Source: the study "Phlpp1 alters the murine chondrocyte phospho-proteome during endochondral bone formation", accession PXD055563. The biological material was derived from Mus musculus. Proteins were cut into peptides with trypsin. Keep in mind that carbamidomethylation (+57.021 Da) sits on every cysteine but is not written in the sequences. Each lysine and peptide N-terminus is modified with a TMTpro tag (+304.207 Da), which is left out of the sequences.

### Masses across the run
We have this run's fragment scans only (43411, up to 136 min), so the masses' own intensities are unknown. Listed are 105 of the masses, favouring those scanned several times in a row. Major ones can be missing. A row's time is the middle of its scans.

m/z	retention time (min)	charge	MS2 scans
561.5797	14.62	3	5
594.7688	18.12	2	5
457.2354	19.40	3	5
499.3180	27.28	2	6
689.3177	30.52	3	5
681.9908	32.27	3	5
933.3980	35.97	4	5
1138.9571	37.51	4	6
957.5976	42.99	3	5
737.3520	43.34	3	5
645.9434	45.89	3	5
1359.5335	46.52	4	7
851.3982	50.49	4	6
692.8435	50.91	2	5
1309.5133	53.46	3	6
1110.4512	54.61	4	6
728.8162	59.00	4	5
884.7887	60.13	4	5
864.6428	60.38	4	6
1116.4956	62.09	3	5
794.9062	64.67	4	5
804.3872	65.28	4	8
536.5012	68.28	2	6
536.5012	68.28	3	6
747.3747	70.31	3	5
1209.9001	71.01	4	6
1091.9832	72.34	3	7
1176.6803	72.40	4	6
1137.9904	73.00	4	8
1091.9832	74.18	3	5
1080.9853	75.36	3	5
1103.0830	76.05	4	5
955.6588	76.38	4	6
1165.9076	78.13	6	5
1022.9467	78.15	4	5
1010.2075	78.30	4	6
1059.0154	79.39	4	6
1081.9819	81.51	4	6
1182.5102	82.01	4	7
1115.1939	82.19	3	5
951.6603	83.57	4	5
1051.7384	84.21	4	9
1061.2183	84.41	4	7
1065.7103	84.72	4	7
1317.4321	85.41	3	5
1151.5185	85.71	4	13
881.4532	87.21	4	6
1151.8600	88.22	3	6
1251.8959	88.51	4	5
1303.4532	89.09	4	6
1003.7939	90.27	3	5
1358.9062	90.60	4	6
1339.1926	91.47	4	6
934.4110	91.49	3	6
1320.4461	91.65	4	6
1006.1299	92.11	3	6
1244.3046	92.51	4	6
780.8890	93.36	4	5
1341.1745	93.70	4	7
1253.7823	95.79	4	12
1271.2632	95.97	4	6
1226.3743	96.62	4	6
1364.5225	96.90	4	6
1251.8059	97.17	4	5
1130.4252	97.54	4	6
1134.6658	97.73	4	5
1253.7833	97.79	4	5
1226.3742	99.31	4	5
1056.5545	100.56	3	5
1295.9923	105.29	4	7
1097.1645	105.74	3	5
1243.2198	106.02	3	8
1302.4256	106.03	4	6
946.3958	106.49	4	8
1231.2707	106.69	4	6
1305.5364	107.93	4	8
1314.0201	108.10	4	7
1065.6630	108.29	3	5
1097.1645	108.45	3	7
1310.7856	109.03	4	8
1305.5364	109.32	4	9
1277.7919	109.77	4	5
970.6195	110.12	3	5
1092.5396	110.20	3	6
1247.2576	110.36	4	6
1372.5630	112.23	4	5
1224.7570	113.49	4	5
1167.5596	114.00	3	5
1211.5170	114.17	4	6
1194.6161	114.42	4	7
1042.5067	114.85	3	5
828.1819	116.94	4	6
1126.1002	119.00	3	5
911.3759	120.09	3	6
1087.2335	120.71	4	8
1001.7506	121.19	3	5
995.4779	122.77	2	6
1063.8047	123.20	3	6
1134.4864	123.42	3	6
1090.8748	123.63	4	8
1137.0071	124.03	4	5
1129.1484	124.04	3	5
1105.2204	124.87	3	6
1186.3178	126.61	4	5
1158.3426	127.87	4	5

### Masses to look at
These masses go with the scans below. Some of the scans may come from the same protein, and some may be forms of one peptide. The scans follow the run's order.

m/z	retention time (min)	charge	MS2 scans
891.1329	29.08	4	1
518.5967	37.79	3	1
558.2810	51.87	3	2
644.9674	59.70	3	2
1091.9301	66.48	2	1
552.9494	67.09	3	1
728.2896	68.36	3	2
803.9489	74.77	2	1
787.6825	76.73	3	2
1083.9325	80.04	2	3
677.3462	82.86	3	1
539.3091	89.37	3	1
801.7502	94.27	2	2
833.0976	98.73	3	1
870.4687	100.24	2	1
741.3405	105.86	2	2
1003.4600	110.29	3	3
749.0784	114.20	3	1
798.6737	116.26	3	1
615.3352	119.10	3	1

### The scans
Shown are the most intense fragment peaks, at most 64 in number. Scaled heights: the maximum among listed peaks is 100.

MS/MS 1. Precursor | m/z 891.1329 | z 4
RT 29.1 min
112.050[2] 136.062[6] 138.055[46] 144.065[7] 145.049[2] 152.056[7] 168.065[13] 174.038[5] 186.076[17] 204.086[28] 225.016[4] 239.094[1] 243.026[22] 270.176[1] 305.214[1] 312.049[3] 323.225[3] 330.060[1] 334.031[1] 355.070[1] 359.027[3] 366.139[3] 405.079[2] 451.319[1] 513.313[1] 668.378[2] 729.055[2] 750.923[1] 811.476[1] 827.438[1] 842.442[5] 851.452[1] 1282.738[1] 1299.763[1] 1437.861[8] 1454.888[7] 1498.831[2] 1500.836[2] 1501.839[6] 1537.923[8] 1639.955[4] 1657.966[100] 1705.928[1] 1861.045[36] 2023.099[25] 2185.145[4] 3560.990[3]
Possible identities: unknown

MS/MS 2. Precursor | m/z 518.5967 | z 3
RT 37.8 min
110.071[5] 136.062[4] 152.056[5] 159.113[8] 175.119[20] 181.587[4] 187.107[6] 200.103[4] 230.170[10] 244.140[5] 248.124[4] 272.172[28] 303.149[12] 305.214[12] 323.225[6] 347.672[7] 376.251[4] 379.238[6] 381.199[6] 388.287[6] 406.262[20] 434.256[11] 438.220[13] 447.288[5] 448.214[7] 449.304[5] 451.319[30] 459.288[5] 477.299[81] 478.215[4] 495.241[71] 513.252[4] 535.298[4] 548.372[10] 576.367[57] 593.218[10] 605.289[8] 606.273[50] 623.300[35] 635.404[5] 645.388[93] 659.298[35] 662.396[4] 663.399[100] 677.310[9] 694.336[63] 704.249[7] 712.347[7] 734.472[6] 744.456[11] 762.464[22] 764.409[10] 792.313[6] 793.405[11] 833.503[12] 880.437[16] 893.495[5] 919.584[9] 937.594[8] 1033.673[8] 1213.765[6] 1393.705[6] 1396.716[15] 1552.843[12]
Possible identities:
1. TAVSVAQGGHS[+79.9663]R (confidence 0.99)
Ion assignments: 663.399: b(4), 645.388: b(4)-18, 477.299: b(2), 495.241: y(5)-98, 694.336: y(7)-98, 576.367: b(3), 623.300: y(6)-98, 762.464: b(5), 175.119: y(1), 406.262: b(1), 880.437: y(9)-98, 438.220: y(4)-98, 305.214: intact tag, 833.503: b(6), 793.405: y(8)-98, 744.456: b(5)-18, 548.372: a(3), 593.218: y(5), 159.113: internal VS-28, 704.249: y(6)-17, 347.672: y(7)-98(2+), 792.313: y(7), 734.472: a(5), 187.107: internal VS, 381.199: y(3)-98, 110.071: imm. H, 244.140: y(2)-98, 449.304: a(2), 459.288: b(2)-18, 635.404: a(4), 200.103: internal AQ, 248.124: y(5)-98(2+)

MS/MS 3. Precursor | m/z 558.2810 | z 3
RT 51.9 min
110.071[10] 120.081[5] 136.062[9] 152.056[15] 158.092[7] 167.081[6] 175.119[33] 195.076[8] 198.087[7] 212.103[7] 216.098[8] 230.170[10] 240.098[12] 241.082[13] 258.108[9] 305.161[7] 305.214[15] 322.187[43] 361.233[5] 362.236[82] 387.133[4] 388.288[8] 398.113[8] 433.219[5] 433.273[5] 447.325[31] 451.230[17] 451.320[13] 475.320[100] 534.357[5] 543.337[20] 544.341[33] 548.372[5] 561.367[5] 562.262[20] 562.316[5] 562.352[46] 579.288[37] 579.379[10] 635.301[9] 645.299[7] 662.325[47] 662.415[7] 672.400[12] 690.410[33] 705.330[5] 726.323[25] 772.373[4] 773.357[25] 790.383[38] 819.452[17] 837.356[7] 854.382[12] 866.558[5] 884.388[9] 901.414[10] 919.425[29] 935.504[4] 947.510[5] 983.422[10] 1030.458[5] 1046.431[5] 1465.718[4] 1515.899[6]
Possible identities:
1. GISQEQM[+15.9949]QEFR (confidence 0.99)
Ion assignments: 475.320: b(2), 362.236: b(1), 662.325: y(5)-64, 562.352: b(3), 322.187: y(2), 790.383: y(6)-64, 579.288: y(4), 544.341: b(3)-18, 175.119: y(1), 690.410: b(4), 447.325: a(2), 919.425: y(7)-64, 726.323: y(5), 562.262: y(4)-17, 451.230: y(3), 819.452: b(5), 305.214: intact tag, 672.400: b(4)-18, 240.098: internal QE-18, 854.382: y(6), 983.422: y(7), 258.108: internal QE, 216.098: internal SQ, 837.356: y(6)-17, 662.415: a(4), 158.092: y(1)-17, 198.087: internal SQ-18, 305.161: y(2)-17, 534.357: a(3), 433.219: y(3)-18, 947.510: b(6), 120.081: imm. F

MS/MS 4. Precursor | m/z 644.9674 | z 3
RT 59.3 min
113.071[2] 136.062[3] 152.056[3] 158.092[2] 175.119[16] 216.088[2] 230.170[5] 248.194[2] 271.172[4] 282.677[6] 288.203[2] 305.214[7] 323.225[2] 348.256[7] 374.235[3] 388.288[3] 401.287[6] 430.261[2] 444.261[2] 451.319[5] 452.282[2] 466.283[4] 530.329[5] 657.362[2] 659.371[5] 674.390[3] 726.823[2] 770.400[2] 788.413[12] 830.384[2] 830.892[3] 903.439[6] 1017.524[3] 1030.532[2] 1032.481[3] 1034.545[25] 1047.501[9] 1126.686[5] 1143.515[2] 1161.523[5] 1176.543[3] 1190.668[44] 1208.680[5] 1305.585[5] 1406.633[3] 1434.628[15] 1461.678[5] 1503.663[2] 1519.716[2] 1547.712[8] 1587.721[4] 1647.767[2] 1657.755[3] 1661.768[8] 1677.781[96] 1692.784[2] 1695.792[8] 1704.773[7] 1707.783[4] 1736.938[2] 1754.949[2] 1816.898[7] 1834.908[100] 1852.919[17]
Possible identities:
1. S[+79.9663]SGREEDEEELLR (confidence 0.90)
2. SS[+79.9663]GREEDEEELLR (confidence 0.10)
Ion assignments for the first candidate: 175.119: y(1), 1434.628: b(10)-98, 788.413: y(6), 1047.501: b(7)-98, 1547.712: b(11)-98, 305.214: intact tag, 903.439: y(7), 401.287: y(3), 1305.585: b(9)-98, 659.371: y(5), 1161.523: y(9), 530.329: y(4), 1461.678: y(12), 271.172: y(2)-17, 1032.481: y(8), 674.390: b(4)-98, 1176.543: b(8)-98, 158.092: y(1)-17, 288.203: y(2), 1143.515: y(9)-18, 770.400: y(6)-18

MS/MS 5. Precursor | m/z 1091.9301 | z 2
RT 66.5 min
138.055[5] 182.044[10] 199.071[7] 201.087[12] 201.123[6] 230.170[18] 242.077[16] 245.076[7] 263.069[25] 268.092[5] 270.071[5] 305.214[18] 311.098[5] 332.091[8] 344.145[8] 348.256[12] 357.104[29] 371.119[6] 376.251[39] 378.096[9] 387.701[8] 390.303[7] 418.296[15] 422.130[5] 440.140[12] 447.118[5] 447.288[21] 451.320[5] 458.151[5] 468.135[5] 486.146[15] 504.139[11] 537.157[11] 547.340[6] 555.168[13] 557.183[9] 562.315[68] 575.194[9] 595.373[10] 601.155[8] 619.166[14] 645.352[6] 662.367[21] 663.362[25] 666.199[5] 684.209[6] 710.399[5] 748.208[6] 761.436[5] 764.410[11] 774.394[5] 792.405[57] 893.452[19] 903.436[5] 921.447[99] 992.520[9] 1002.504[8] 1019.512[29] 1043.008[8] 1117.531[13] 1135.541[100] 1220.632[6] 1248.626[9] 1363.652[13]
Possible identities:
1. AADTEEVDIDM[+15.9949]DS[+79.9663]GDEA (confidence 0.99)
Ion assignments: 1135.541: b(8), 921.447: b(6), 562.315: b(3), 792.405: b(5), 376.251: b(1), 663.362: b(4), 263.069: internal DM[+15.9949], 447.288: b(2), 893.452: a(6), 305.214: intact tag, 1117.531: b(8)-18, 1363.652: b(10), 348.256: a(1), 201.087: y(2)-18, 764.410: a(5), 378.096: internal DM[+15.9949]D, 575.194: y(6)-98, 1248.626: b(9), 344.145: internal EVD, 1002.504: b(7)-18, 245.076: internal DE, 1220.632: a(9), 645.352: b(4)-18, 903.436: b(6)-18, 774.394: b(5)-18

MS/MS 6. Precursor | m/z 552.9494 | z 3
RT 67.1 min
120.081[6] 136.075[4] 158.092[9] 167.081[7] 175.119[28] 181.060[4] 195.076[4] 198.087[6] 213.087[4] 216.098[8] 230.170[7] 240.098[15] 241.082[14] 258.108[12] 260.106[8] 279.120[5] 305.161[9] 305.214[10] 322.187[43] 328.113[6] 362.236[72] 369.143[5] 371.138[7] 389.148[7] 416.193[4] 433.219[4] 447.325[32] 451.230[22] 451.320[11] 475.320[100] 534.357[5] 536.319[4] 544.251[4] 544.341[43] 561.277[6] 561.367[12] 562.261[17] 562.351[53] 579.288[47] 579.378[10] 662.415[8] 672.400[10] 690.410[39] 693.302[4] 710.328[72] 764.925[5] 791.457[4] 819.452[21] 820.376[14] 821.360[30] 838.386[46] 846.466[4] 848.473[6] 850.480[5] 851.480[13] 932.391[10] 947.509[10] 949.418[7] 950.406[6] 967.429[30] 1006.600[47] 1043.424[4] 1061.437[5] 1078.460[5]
Against scan 3, the neutral mass is about 15.99 Da lighter. Recurring here: that scan's b(3), b(4), b(5), b(6), y(1), y(2), y(3) and y(4). Shifted by that mass: that scan's y(5) to 710.328, y(6) to 838.386, y(7) to 967.429.
Possible identities:
1. GISQEQMQEFR (confidence 0.99)
Ion assignments: 475.320: b(2), 710.328: y(5), 362.236: b(1), 562.351: b(3), 579.288: y(4), 838.386: y(6), 544.341: b(3)-18, 322.187: y(2), 690.410: b(4), 447.325: a(2), 967.429: y(7), 821.360: y(6)-17, 175.119: y(1), 451.230: y(3), 819.452: b(5), 562.261: y(4)-17, 240.098: internal QE-18, 820.376: y(6)-18, 258.108: internal QE, 947.509: b(6), 672.400: b(4)-18, 305.214: intact tag, 158.092: y(1)-17, 305.161: y(2)-17, 216.098: internal SQ, 662.415: a(4), 260.106: internal QM, 371.138: internal EQM-18, 389.148: internal EQM, 949.418: y(7)-18, 198.087: internal SQ-18, 120.081: imm. F, 561.277: y(4)-18, 950.406: y(7)-17, 1078.460: y(8)-17, 534.357: a(3), 433.219: y(3)-18, 693.302: y(5)-17, 791.457: a(5)

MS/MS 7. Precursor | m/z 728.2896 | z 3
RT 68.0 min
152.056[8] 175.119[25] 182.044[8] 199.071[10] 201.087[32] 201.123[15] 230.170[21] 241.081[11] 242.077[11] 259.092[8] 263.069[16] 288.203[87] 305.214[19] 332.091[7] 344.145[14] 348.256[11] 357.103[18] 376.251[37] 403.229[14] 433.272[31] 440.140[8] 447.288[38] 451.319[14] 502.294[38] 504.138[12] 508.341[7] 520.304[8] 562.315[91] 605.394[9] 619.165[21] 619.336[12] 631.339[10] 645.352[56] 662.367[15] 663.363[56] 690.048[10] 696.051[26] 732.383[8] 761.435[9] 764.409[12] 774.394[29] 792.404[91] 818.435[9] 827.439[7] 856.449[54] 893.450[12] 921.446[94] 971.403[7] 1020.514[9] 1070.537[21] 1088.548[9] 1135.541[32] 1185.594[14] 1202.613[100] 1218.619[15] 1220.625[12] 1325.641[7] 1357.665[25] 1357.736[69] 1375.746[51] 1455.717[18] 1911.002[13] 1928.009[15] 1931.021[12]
Same neutral mass as scan 5, in a different charge state, but 2 min later. The peaks in common include that scan's b(1), b(2), b(3), b(4), b(5), b(6) and b(8).
Possible identities:
1. AADTEEVDIDM[+15.9949]DS[+79.9663]GDEA (confidence 0.99)
Ion assignments: 921.446: b(6), 792.404: b(5), 562.315: b(3), 645.352: b(4)-18, 663.363: b(4), 447.288: b(2), 376.251: b(1), 1135.541: b(8), 201.087: y(2)-18, 774.394: b(5)-18, 305.214: intact tag, 344.145: internal EVD, 764.409: a(5), 893.450: a(6), 348.256: a(1), 1020.514: b(7)

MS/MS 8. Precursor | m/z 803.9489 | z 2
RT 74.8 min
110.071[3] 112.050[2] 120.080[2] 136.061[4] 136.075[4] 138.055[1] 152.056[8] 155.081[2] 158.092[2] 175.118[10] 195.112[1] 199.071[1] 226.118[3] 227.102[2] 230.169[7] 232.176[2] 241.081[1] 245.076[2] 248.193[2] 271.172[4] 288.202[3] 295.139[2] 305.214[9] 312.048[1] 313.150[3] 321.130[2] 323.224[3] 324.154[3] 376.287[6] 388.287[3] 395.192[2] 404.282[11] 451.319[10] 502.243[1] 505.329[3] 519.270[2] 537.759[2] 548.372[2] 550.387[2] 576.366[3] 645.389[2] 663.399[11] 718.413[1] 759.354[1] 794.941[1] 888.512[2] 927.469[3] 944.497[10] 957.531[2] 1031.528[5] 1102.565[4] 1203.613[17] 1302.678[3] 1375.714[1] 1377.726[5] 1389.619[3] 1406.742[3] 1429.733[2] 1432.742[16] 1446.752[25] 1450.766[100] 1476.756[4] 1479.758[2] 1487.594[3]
Possible identities:
1. VTASPQSLCALR (confidence 0.99)
Ion assignments: 1203.613: y(11), 404.282: b(1), 663.399: b(4), 175.118: y(1), 944.497: y(8), 305.214: intact tag, 376.287: a(1), 1031.528: y(9), 1102.565: y(10), 505.329: b(2), 927.469: y(8)-17, 288.202: y(2), 313.150: internal SPQ, 576.366: b(3), 645.389: b(4)-18, 158.092: y(1)-17, 295.139: internal SPQ-18, 548.372: a(3), 519.270: y(4), 888.512: b(6), 957.531: b(7)-18, 502.243: y(4)-17, 794.941: p-18(2+)

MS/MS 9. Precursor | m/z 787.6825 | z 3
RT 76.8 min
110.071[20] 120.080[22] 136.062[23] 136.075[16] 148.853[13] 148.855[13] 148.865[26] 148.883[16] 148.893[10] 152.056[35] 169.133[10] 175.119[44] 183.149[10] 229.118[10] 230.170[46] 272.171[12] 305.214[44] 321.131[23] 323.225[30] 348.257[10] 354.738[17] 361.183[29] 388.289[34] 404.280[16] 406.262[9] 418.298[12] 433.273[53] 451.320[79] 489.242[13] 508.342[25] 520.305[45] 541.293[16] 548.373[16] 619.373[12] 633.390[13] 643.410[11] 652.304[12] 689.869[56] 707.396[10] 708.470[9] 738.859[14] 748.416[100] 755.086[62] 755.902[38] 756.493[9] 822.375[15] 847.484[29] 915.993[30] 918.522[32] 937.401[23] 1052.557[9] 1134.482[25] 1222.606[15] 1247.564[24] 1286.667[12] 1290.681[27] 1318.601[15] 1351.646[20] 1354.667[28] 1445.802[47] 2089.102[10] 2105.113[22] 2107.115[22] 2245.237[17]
Possible identities:
1. SQIDVALS[+79.9663]QDS[+79.9663]TYQGER (confidence 0.65)
2. SQIDVALS[+79.9663]QDST[+79.9663]YQGER (confidence 0.35)
Ion assignments for the first candidate: 748.416: b(4), 520.305: b(2), 175.119: y(1), 305.214: intact tag, 918.522: b(6), 361.183: y(3), 847.484: b(5), 937.401: y(8)-98, 136.075: imm. Y, 822.375: y(7)-98, 489.242: y(4), 633.390: b(3), 652.304: y(5)

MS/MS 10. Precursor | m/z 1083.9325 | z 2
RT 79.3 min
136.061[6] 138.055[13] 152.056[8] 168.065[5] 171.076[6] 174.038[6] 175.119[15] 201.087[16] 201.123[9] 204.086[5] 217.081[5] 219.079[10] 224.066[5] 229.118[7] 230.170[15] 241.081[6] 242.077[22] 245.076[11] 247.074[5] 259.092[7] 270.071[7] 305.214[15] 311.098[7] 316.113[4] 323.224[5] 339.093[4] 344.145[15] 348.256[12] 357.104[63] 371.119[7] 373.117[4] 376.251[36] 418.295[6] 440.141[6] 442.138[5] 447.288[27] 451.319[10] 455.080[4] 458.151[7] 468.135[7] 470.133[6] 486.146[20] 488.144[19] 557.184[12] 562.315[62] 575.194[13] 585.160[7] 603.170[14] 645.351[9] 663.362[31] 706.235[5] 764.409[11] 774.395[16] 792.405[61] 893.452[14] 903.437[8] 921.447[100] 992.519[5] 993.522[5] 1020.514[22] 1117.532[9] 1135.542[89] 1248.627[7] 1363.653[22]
Relative to scan 5, the neutral mass is about 16.00 Da lighter. Recurring here: scan 5's b(2), b(3), b(4), b(5), b(6), b(8), b(9) and b(10).
Possible identities:
1. AADTEEVDIDMDS[+79.9663]GDEA (confidence 0.99)
Ion assignments: 921.447: b(6), 1135.542: b(8), 562.315: b(3), 792.405: b(5), 376.251: b(1), 663.362: b(4), 447.288: b(2), 1020.514: b(7), 1363.653: b(10), 774.395: b(5)-18, 201.087: y(2)-18, 305.214: intact tag, 344.145: internal EVD, 893.452: a(6), 575.194: y(6)-98, 348.256: a(1), 764.409: a(5), 245.076: internal DE, 219.079: internal DM-28, 1117.532: b(8)-18, 201.123: internal EV-28, 645.351: b(4)-18, 903.437: b(6)-18, 229.118: internal EV, 1248.627: b(9), 259.092: internal EE, 241.081: internal EE-18, 247.074: internal DM, 217.081: internal DT, 993.522: a(7) M+1, 992.519: a(7), 706.235: y(7)-98, 316.113: y(3)-18, 455.080: internal DS[+79.9663]GD

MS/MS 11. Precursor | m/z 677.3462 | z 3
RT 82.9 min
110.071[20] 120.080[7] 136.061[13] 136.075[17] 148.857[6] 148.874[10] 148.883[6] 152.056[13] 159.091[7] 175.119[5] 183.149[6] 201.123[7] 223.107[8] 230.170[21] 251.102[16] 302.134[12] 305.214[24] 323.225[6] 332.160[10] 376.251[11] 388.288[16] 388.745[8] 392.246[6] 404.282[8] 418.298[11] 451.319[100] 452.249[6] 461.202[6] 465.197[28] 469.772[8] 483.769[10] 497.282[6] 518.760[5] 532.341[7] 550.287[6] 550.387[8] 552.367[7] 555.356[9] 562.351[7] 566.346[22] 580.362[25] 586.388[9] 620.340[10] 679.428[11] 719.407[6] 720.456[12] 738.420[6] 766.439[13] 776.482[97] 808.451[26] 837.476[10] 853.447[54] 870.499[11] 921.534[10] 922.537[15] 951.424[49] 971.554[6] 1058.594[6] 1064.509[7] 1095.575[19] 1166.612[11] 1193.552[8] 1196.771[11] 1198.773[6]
Possible identities:
1. LHGS[+79.9663]GDLEAWEK (confidence 0.99)
Ion assignments: 451.319: y(1), 853.447: b(6)-98, 951.424: b(6), 580.362: y(2), 305.214: intact tag, 110.071: imm. H, 1095.575: b(8)-98, 766.439: y(3), 418.298: b(1), 1166.612: b(9)-98, 837.476: y(4), 555.356: b(2), 1193.552: b(8), 1064.509: b(7), 562.351: y(2)-18, 159.091: imm. W, 738.420: b(5)-98

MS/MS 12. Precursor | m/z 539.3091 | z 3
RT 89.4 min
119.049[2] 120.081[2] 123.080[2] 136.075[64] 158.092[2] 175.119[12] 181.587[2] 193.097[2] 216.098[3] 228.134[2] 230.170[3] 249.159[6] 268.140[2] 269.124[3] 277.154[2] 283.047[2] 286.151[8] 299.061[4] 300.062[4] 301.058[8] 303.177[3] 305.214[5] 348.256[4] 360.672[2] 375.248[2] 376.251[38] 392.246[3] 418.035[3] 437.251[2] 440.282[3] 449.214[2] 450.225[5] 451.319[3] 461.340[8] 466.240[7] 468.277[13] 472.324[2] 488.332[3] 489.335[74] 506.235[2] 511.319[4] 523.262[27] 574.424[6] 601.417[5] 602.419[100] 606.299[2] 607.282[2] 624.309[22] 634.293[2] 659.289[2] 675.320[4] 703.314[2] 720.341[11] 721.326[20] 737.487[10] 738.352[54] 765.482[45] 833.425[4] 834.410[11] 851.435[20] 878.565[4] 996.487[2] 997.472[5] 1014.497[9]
Possible identities:
1. AILYLNTGYQR (confidence 0.99)
Ion assignments: 602.419: b(3), 489.335: b(2), 136.075: imm. Y, 738.352: y(6), 765.482: b(4), 376.251: b(1), 523.262: y(4), 624.309: y(5), 721.326: y(6)-17, 851.435: y(7), 175.119: y(1), 720.341: y(6)-18, 834.410: y(7)-17, 737.487: a(4), 1014.497: y(8), 286.151: y(2)-17, 461.340: a(2), 466.240: y(3), 249.159: internal LY-28, 574.424: a(3), 997.472: y(8)-17, 305.214: intact tag, 348.256: a(1), 833.425: y(7)-18, 878.565: b(5), 303.177: y(2), 216.098: internal NT, 606.299: y(5)-18, 506.235: y(4)-17, 277.154: internal LY, 996.487: y(8)-18, 158.092: y(1)-17, 228.134: internal LN, 360.672: y(6)-18(2+), 607.282: y(5)-17, 449.214: y(3)-17

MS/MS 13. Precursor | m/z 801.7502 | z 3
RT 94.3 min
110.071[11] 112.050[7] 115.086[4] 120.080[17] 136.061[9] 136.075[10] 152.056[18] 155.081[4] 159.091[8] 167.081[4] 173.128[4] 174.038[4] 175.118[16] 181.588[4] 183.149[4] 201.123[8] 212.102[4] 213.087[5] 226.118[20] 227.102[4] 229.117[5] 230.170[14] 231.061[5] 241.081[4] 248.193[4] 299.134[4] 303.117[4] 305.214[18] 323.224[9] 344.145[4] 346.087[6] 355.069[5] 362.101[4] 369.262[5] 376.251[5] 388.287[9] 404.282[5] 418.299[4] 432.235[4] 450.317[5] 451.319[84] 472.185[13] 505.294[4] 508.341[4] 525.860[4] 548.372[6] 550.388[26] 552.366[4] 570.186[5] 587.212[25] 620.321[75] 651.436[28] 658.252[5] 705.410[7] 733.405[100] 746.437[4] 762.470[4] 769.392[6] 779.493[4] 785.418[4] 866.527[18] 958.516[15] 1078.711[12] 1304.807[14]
Possible identities:
1. AEDIPQMDDAFSQTVK (confidence 0.99)
Ion assignments: 733.405: b(4), 451.319: y(1), 620.321: b(3), 651.436: y(3), 550.388: y(2), 587.212: internal PQMDD, 226.118: internal PQ, 305.214: intact tag, 866.527: y(5), 120.080: imm. F, 958.516: b(6), 472.185: internal PQMD, 201.123: internal TV, 705.410: a(4), 231.061: internal DD, 658.252: internal PQMDDA, 376.251: b(1), 229.117: internal DI, 505.294: b(2), 779.493: y(4), 362.101: internal MDD, 762.470: y(4)-17, 173.128: internal TV-28

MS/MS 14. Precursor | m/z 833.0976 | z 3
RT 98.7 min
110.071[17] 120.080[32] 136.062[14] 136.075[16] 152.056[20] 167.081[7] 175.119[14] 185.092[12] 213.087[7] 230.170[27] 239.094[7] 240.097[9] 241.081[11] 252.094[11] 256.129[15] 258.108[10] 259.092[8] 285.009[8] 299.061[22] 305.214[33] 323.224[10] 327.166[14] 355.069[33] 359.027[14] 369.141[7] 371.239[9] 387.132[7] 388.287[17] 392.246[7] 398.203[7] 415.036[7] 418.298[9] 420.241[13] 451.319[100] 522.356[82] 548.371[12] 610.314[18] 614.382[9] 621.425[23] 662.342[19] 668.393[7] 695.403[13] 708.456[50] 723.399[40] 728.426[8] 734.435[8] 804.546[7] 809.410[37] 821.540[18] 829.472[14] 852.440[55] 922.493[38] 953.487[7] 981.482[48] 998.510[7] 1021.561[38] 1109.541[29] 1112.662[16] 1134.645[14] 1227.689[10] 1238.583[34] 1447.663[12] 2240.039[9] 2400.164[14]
Possible identities:
1. SW[+31.9898]IEEQEM[+15.9949]GSFLSVAK (confidence 0.90)
Ion assignments: 451.319: y(1), 522.356: y(2), 852.440: b(4), 708.456: y(4), 981.482: b(5), 723.399: b(3), 1238.583: b(7), 305.214: intact tag, 120.080: imm. F, 1109.541: b(6), 621.425: y(3), 610.314: b(2), 821.540: y(5), 1112.662: y(8), 695.403: a(3), 241.081: internal EE-18, 258.108: internal EQ, 240.097: internal EQ-18, 259.092: internal EE, 392.246: b(1), 953.487: a(5)

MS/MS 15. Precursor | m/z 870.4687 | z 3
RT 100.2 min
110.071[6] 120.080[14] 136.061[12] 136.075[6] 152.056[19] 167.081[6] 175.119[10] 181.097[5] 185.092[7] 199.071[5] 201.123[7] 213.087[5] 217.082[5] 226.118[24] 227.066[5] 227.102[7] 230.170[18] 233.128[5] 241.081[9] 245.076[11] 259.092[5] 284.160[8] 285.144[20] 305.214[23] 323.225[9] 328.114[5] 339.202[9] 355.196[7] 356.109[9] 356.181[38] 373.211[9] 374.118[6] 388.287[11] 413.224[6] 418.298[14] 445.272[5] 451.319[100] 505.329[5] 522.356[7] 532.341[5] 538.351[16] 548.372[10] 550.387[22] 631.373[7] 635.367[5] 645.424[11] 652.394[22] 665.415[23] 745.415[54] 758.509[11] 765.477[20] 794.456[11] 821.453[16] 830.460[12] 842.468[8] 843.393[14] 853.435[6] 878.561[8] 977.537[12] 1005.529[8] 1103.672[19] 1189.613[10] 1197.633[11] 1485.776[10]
Possible identities:
1. LSGS[+79.9663]NPYTTVTPQIINSK at M+1 (confidence 0.95)
Ion assignments: 451.319: y(1), 745.415: b(5)-98, 305.214: intact tag, 652.394: y(3), 765.477: y(4), 1103.672: y(7), 538.351: y(2), 418.298: b(1), 843.393: b(5), 339.202: internal PQI, 842.468: b(6)-98, 878.561: y(5), 1005.529: b(7)-98, 631.373: b(4)-98, 136.075: imm. Y, 505.329: b(2), 635.367: y(3)-17

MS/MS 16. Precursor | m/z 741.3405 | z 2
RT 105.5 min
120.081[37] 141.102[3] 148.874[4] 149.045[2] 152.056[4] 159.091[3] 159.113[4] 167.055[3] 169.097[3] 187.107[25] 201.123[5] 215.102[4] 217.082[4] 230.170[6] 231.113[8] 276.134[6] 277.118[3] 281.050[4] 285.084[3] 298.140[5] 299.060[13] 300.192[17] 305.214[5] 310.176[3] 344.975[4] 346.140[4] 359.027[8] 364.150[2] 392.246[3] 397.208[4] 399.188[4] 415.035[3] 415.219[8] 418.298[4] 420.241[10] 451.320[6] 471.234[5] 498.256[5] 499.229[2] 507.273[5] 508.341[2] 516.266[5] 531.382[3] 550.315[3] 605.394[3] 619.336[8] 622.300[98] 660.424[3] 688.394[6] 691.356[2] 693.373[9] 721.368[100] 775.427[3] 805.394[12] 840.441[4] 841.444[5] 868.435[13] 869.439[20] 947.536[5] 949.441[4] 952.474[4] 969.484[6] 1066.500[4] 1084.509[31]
Possible identities:
1. DSDVFTDLS[+79.9663]V (confidence 0.99)
Ion assignments: 721.368: b(4), 622.300: b(3), 120.081: imm. F, 1084.509: b(7), 187.107: y(2)-98, 300.192: y(3)-98, 868.435: b(5), 420.241: b(1), 693.373: a(4), 415.219: y(4)-98, 969.484: b(6), 305.214: intact tag, 516.266: y(5)-98, 507.273: b(2), 346.140: internal FTD-18, 217.082: internal TD, 840.441: a(5), 215.102: internal DV, 1066.500: b(7)-18, 392.246: a(1), 285.084: y(2), 364.150: internal FTD

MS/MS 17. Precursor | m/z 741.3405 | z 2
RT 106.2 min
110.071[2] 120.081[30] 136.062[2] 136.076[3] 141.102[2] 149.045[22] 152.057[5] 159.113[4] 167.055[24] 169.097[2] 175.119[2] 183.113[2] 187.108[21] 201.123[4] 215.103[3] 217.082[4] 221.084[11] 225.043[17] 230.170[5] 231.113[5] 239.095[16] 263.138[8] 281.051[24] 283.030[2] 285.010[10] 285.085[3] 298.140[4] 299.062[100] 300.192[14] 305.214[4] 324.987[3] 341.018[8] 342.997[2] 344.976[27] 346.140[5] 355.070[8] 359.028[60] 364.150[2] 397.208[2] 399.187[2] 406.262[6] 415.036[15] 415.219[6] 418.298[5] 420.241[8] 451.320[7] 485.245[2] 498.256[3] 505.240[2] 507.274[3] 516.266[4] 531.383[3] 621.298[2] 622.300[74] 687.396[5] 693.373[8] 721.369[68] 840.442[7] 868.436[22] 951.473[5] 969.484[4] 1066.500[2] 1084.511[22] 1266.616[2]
Same precursor as scan 16. The peaks in common include that scan's b(1), b(2), b(3), b(4), b(5), b(6), b(7) and y(2).
Possible identities:
1. DSDVFTDLS[+79.9663]V (confidence 0.99)
Ion assignments: 622.300: b(3), 721.369: b(4), 120.081: imm. F, 1084.511: b(7), 868.436: b(5), 187.108: y(2)-98, 300.192: y(3)-98, 420.241: b(1), 693.373: a(4), 840.442: a(5), 415.219: y(4)-98, 346.140: internal FTD-18, 951.473: b(6)-18, 305.214: intact tag, 516.266: y(5)-98, 969.484: b(6), 507.274: b(2), 285.085: y(2), 1066.500: b(7)-18, 364.150: internal FTD, 1266.616: b(9)-98

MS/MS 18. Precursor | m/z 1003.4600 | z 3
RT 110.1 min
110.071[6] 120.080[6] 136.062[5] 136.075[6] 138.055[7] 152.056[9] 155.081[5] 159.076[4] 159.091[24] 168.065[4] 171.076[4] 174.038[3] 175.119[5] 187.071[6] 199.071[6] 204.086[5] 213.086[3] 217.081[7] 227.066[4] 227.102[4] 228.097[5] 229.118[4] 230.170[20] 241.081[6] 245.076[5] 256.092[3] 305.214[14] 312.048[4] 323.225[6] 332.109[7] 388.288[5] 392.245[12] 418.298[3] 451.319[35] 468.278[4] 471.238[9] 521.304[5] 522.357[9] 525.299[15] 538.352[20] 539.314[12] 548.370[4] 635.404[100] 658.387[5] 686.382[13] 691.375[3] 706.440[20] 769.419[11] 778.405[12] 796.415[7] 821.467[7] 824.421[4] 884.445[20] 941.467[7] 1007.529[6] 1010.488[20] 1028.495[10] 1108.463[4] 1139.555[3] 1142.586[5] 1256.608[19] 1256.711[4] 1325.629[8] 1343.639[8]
Possible identities:
1. SFFT[+79.9663]DGSLDSWGTSEDADAPSK (confidence 0.99)
Ion assignments: 635.404: y(3), 451.319: y(1), 159.091: imm. W, 706.440: y(4), 538.352: y(2), 884.445: b(5)-98, 1256.608: b(9)-98, 305.214: intact tag, 686.382: b(3), 539.314: b(2), 392.245: b(1), 769.419: b(4)-98, 1028.495: b(7)-98, 1343.639: b(10)-98, 217.081: internal SE, 941.467: b(6)-98, 332.109: internal SED, 821.467: y(5), 199.071: internal SE-18, 120.080: imm. F, 1007.529: y(7), 187.071: internal DA, 658.387: a(3), 521.304: b(2)-18, 245.076: internal ED, 1108.463: b(7)-18, 159.076: internal GT, 229.118: internal LD, 227.066: internal ED-18

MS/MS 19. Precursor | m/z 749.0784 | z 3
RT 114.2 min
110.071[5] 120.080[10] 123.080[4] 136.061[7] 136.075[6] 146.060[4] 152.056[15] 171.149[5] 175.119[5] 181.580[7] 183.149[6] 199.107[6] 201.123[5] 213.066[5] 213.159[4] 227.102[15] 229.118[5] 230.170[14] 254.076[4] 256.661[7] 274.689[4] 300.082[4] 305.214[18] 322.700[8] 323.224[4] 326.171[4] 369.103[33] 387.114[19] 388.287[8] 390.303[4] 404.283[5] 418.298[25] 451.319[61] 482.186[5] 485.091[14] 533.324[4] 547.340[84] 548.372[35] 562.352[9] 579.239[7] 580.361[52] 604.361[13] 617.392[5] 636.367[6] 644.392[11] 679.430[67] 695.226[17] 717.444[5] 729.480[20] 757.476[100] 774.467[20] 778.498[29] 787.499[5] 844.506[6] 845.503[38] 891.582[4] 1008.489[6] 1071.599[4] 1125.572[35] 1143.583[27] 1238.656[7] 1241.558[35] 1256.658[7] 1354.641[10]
Possible identities:
1. LEPISS[+79.9663]DDLLVVEK (confidence 0.95)
Ion assignments: 757.476: b(4), 547.340: b(2), 679.430: y(3), 451.319: y(1), 580.361: y(2), 1241.558: b(8), 778.498: y(4), 1143.583: b(8)-98, 418.298: b(1), 729.480: a(4), 305.214: intact tag, 695.226: internal PISS[+79.9663]DD, 227.102: internal EP, 485.091: internal SS[+79.9663]DD, 644.392: b(3), 1354.641: b(9), 562.352: y(2)-18, 1256.658: b(9)-98, 844.506: b(5), 199.107: internal EP-28, 229.118: internal DL, 201.123: internal IS, 390.303: a(1), 891.582: y(5), 213.159: internal LV

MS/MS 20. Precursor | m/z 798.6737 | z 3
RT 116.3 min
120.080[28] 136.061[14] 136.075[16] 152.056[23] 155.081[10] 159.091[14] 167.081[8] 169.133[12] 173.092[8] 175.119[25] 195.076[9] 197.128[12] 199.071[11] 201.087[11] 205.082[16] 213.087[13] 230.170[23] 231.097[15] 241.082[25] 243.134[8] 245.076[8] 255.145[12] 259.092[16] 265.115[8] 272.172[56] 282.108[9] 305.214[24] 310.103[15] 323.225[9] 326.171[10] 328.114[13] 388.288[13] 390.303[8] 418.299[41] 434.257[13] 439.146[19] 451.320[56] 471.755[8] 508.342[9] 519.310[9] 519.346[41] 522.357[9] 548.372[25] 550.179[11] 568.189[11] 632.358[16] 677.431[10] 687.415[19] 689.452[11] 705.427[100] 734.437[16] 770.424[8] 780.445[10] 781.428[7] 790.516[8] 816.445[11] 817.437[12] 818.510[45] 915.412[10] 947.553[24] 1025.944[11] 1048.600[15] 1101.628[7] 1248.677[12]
Possible identities:
1. LTWLETAEEEES[+79.9663]EEEAD (confidence 0.99)
Ion assignments: 705.427: b(3), 818.510: b(4), 418.299: b(1), 519.346: b(2), 947.553: b(5), 305.214: intact tag, 687.415: b(3)-18, 205.082: y(2), 1048.600: b(6), 159.091: imm. W, 1248.677: b(8), 677.431: a(3), 790.516: a(4), 390.303: a(1), 1101.628: b(7)-18

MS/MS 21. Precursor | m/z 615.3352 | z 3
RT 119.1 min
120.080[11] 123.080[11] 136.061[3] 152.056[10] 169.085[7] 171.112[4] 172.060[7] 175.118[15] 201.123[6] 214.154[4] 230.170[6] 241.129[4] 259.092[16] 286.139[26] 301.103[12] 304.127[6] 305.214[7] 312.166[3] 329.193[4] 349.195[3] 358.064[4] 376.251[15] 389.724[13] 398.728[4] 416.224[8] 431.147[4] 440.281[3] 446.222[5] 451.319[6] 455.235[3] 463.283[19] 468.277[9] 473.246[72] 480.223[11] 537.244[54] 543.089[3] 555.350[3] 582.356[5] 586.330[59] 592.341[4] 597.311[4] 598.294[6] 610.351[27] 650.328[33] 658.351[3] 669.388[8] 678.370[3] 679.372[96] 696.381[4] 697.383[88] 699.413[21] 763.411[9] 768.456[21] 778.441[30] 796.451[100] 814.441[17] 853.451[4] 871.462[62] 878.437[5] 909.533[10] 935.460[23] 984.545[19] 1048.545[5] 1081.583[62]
Possible identities:
1. ASFSVLGDILGSAM[+15.9949]R (confidence 0.99)
Ion assignments: 796.451: b(5), 679.372: b(4)-18, 697.383: b(4), 473.246: y(5)-64, 871.462: y(9)-64, 1081.583: b(8), 586.330: y(6)-64, 537.244: y(5), 650.328: y(6), 778.441: b(5)-18, 610.351: b(3), 286.139: internal LGD, 935.460: y(9), 768.456: a(5), 699.413: y(7)-64, 984.545: y(10)-64, 463.283: b(2), 814.441: y(8)-64, 376.251: b(1), 175.118: y(1), 120.080: imm. F, 480.223: y(4), 909.533: b(6), 763.411: y(7), 669.388: a(4), 416.224: y(4)-64, 305.214: intact tag, 878.437: y(8), 1048.545: y(10), 582.356: a(3), 171.112: internal LG, 329.193: y(3)-64, 592.341: b(3)-18

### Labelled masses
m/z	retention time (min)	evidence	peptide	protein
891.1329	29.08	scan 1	unassigned	-
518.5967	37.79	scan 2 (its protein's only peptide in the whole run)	TAVSVAQGGHS[+79.9663]R	Pbx2 (rests on one peptide)
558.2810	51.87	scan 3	GISQEQM[+15.9949]QEFR	Actn4
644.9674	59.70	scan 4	S[+79.9663]SGREEDEEELLR (site uncertain)	Ablim1
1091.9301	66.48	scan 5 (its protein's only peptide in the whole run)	AADTEEVDIDM[+15.9949]DS[+79.9663]GDEA	Mbd2 (rests on one peptide)
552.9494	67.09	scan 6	GISQEQMQEFR	Actn4
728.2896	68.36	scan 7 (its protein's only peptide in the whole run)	AADTEEVDIDM[+15.9949]DS[+79.9663]GDEA	Mbd2 (rests on one peptide)
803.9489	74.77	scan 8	VTASPQSLCALR	A2M of Bos taurus, a contaminant
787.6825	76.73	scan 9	SQIDVALS[+79.9663]QDS[+79.9663]TYQGER (site uncertain)	Upf1
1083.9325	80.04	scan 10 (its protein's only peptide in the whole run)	AADTEEVDIDMDS[+79.9663]GDEA	Mbd2 (rests on one peptide)
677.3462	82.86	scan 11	LHGS[+79.9663]GDLEAWEK	Lap3
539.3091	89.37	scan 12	AILYLNTGYQR	A2M of Bos taurus, a contaminant
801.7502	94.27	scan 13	AEDIPQMDDAFSQTVK	Myof
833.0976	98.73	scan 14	SW[+31.9898]IEEQEM[+15.9949]GSFLSVAK	Lap3
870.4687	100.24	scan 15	LSGS[+79.9663]NPYTTVTPQIINSK at M+1	Actn4
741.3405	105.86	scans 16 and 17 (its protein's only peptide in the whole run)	DSDVFTDLS[+79.9663]V	Ascc3 (rests on one peptide)
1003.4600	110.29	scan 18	SFFT[+79.9663]DGSLDSWGTSEDADAPSK	Arhgap23
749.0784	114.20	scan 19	LEPISS[+79.9663]DDLLVVEK	Myof
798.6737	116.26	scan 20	LTWLETAEEEES[+79.9663]EEEAD	Eif4g2
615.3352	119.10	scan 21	ASFSVLGDILGSAM[+15.9949]R	A2M of Bos taurus, a contaminant

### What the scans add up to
- Scans 3, 6 and 15: 2 peptides of Alpha-actinin-4 (Actn4, P57780). These scans cover residues 606-623 and 762-772 of its 912 residues.
- Scans 8, 12 and 21: 3 peptides of Alpha-2-macroglobulin (A2M, Q7SIH1, Bos taurus), a common contaminant. These scans cover residues 587-598, 983-997 and 1041-1051 of its 1510 residues.
- Scans 11 and 14: 2 peptides of Cytosol aminopeptidase (Lap3, Q9CPY7). These scans cover residues 177-188 and 238-253 of its 519 residues.
- Scans 13 and 19: 2 peptides of Myoferlin (Myof, Q69ZN7). These scans cover residues 367-382 and 541-554 of its 2048 residues.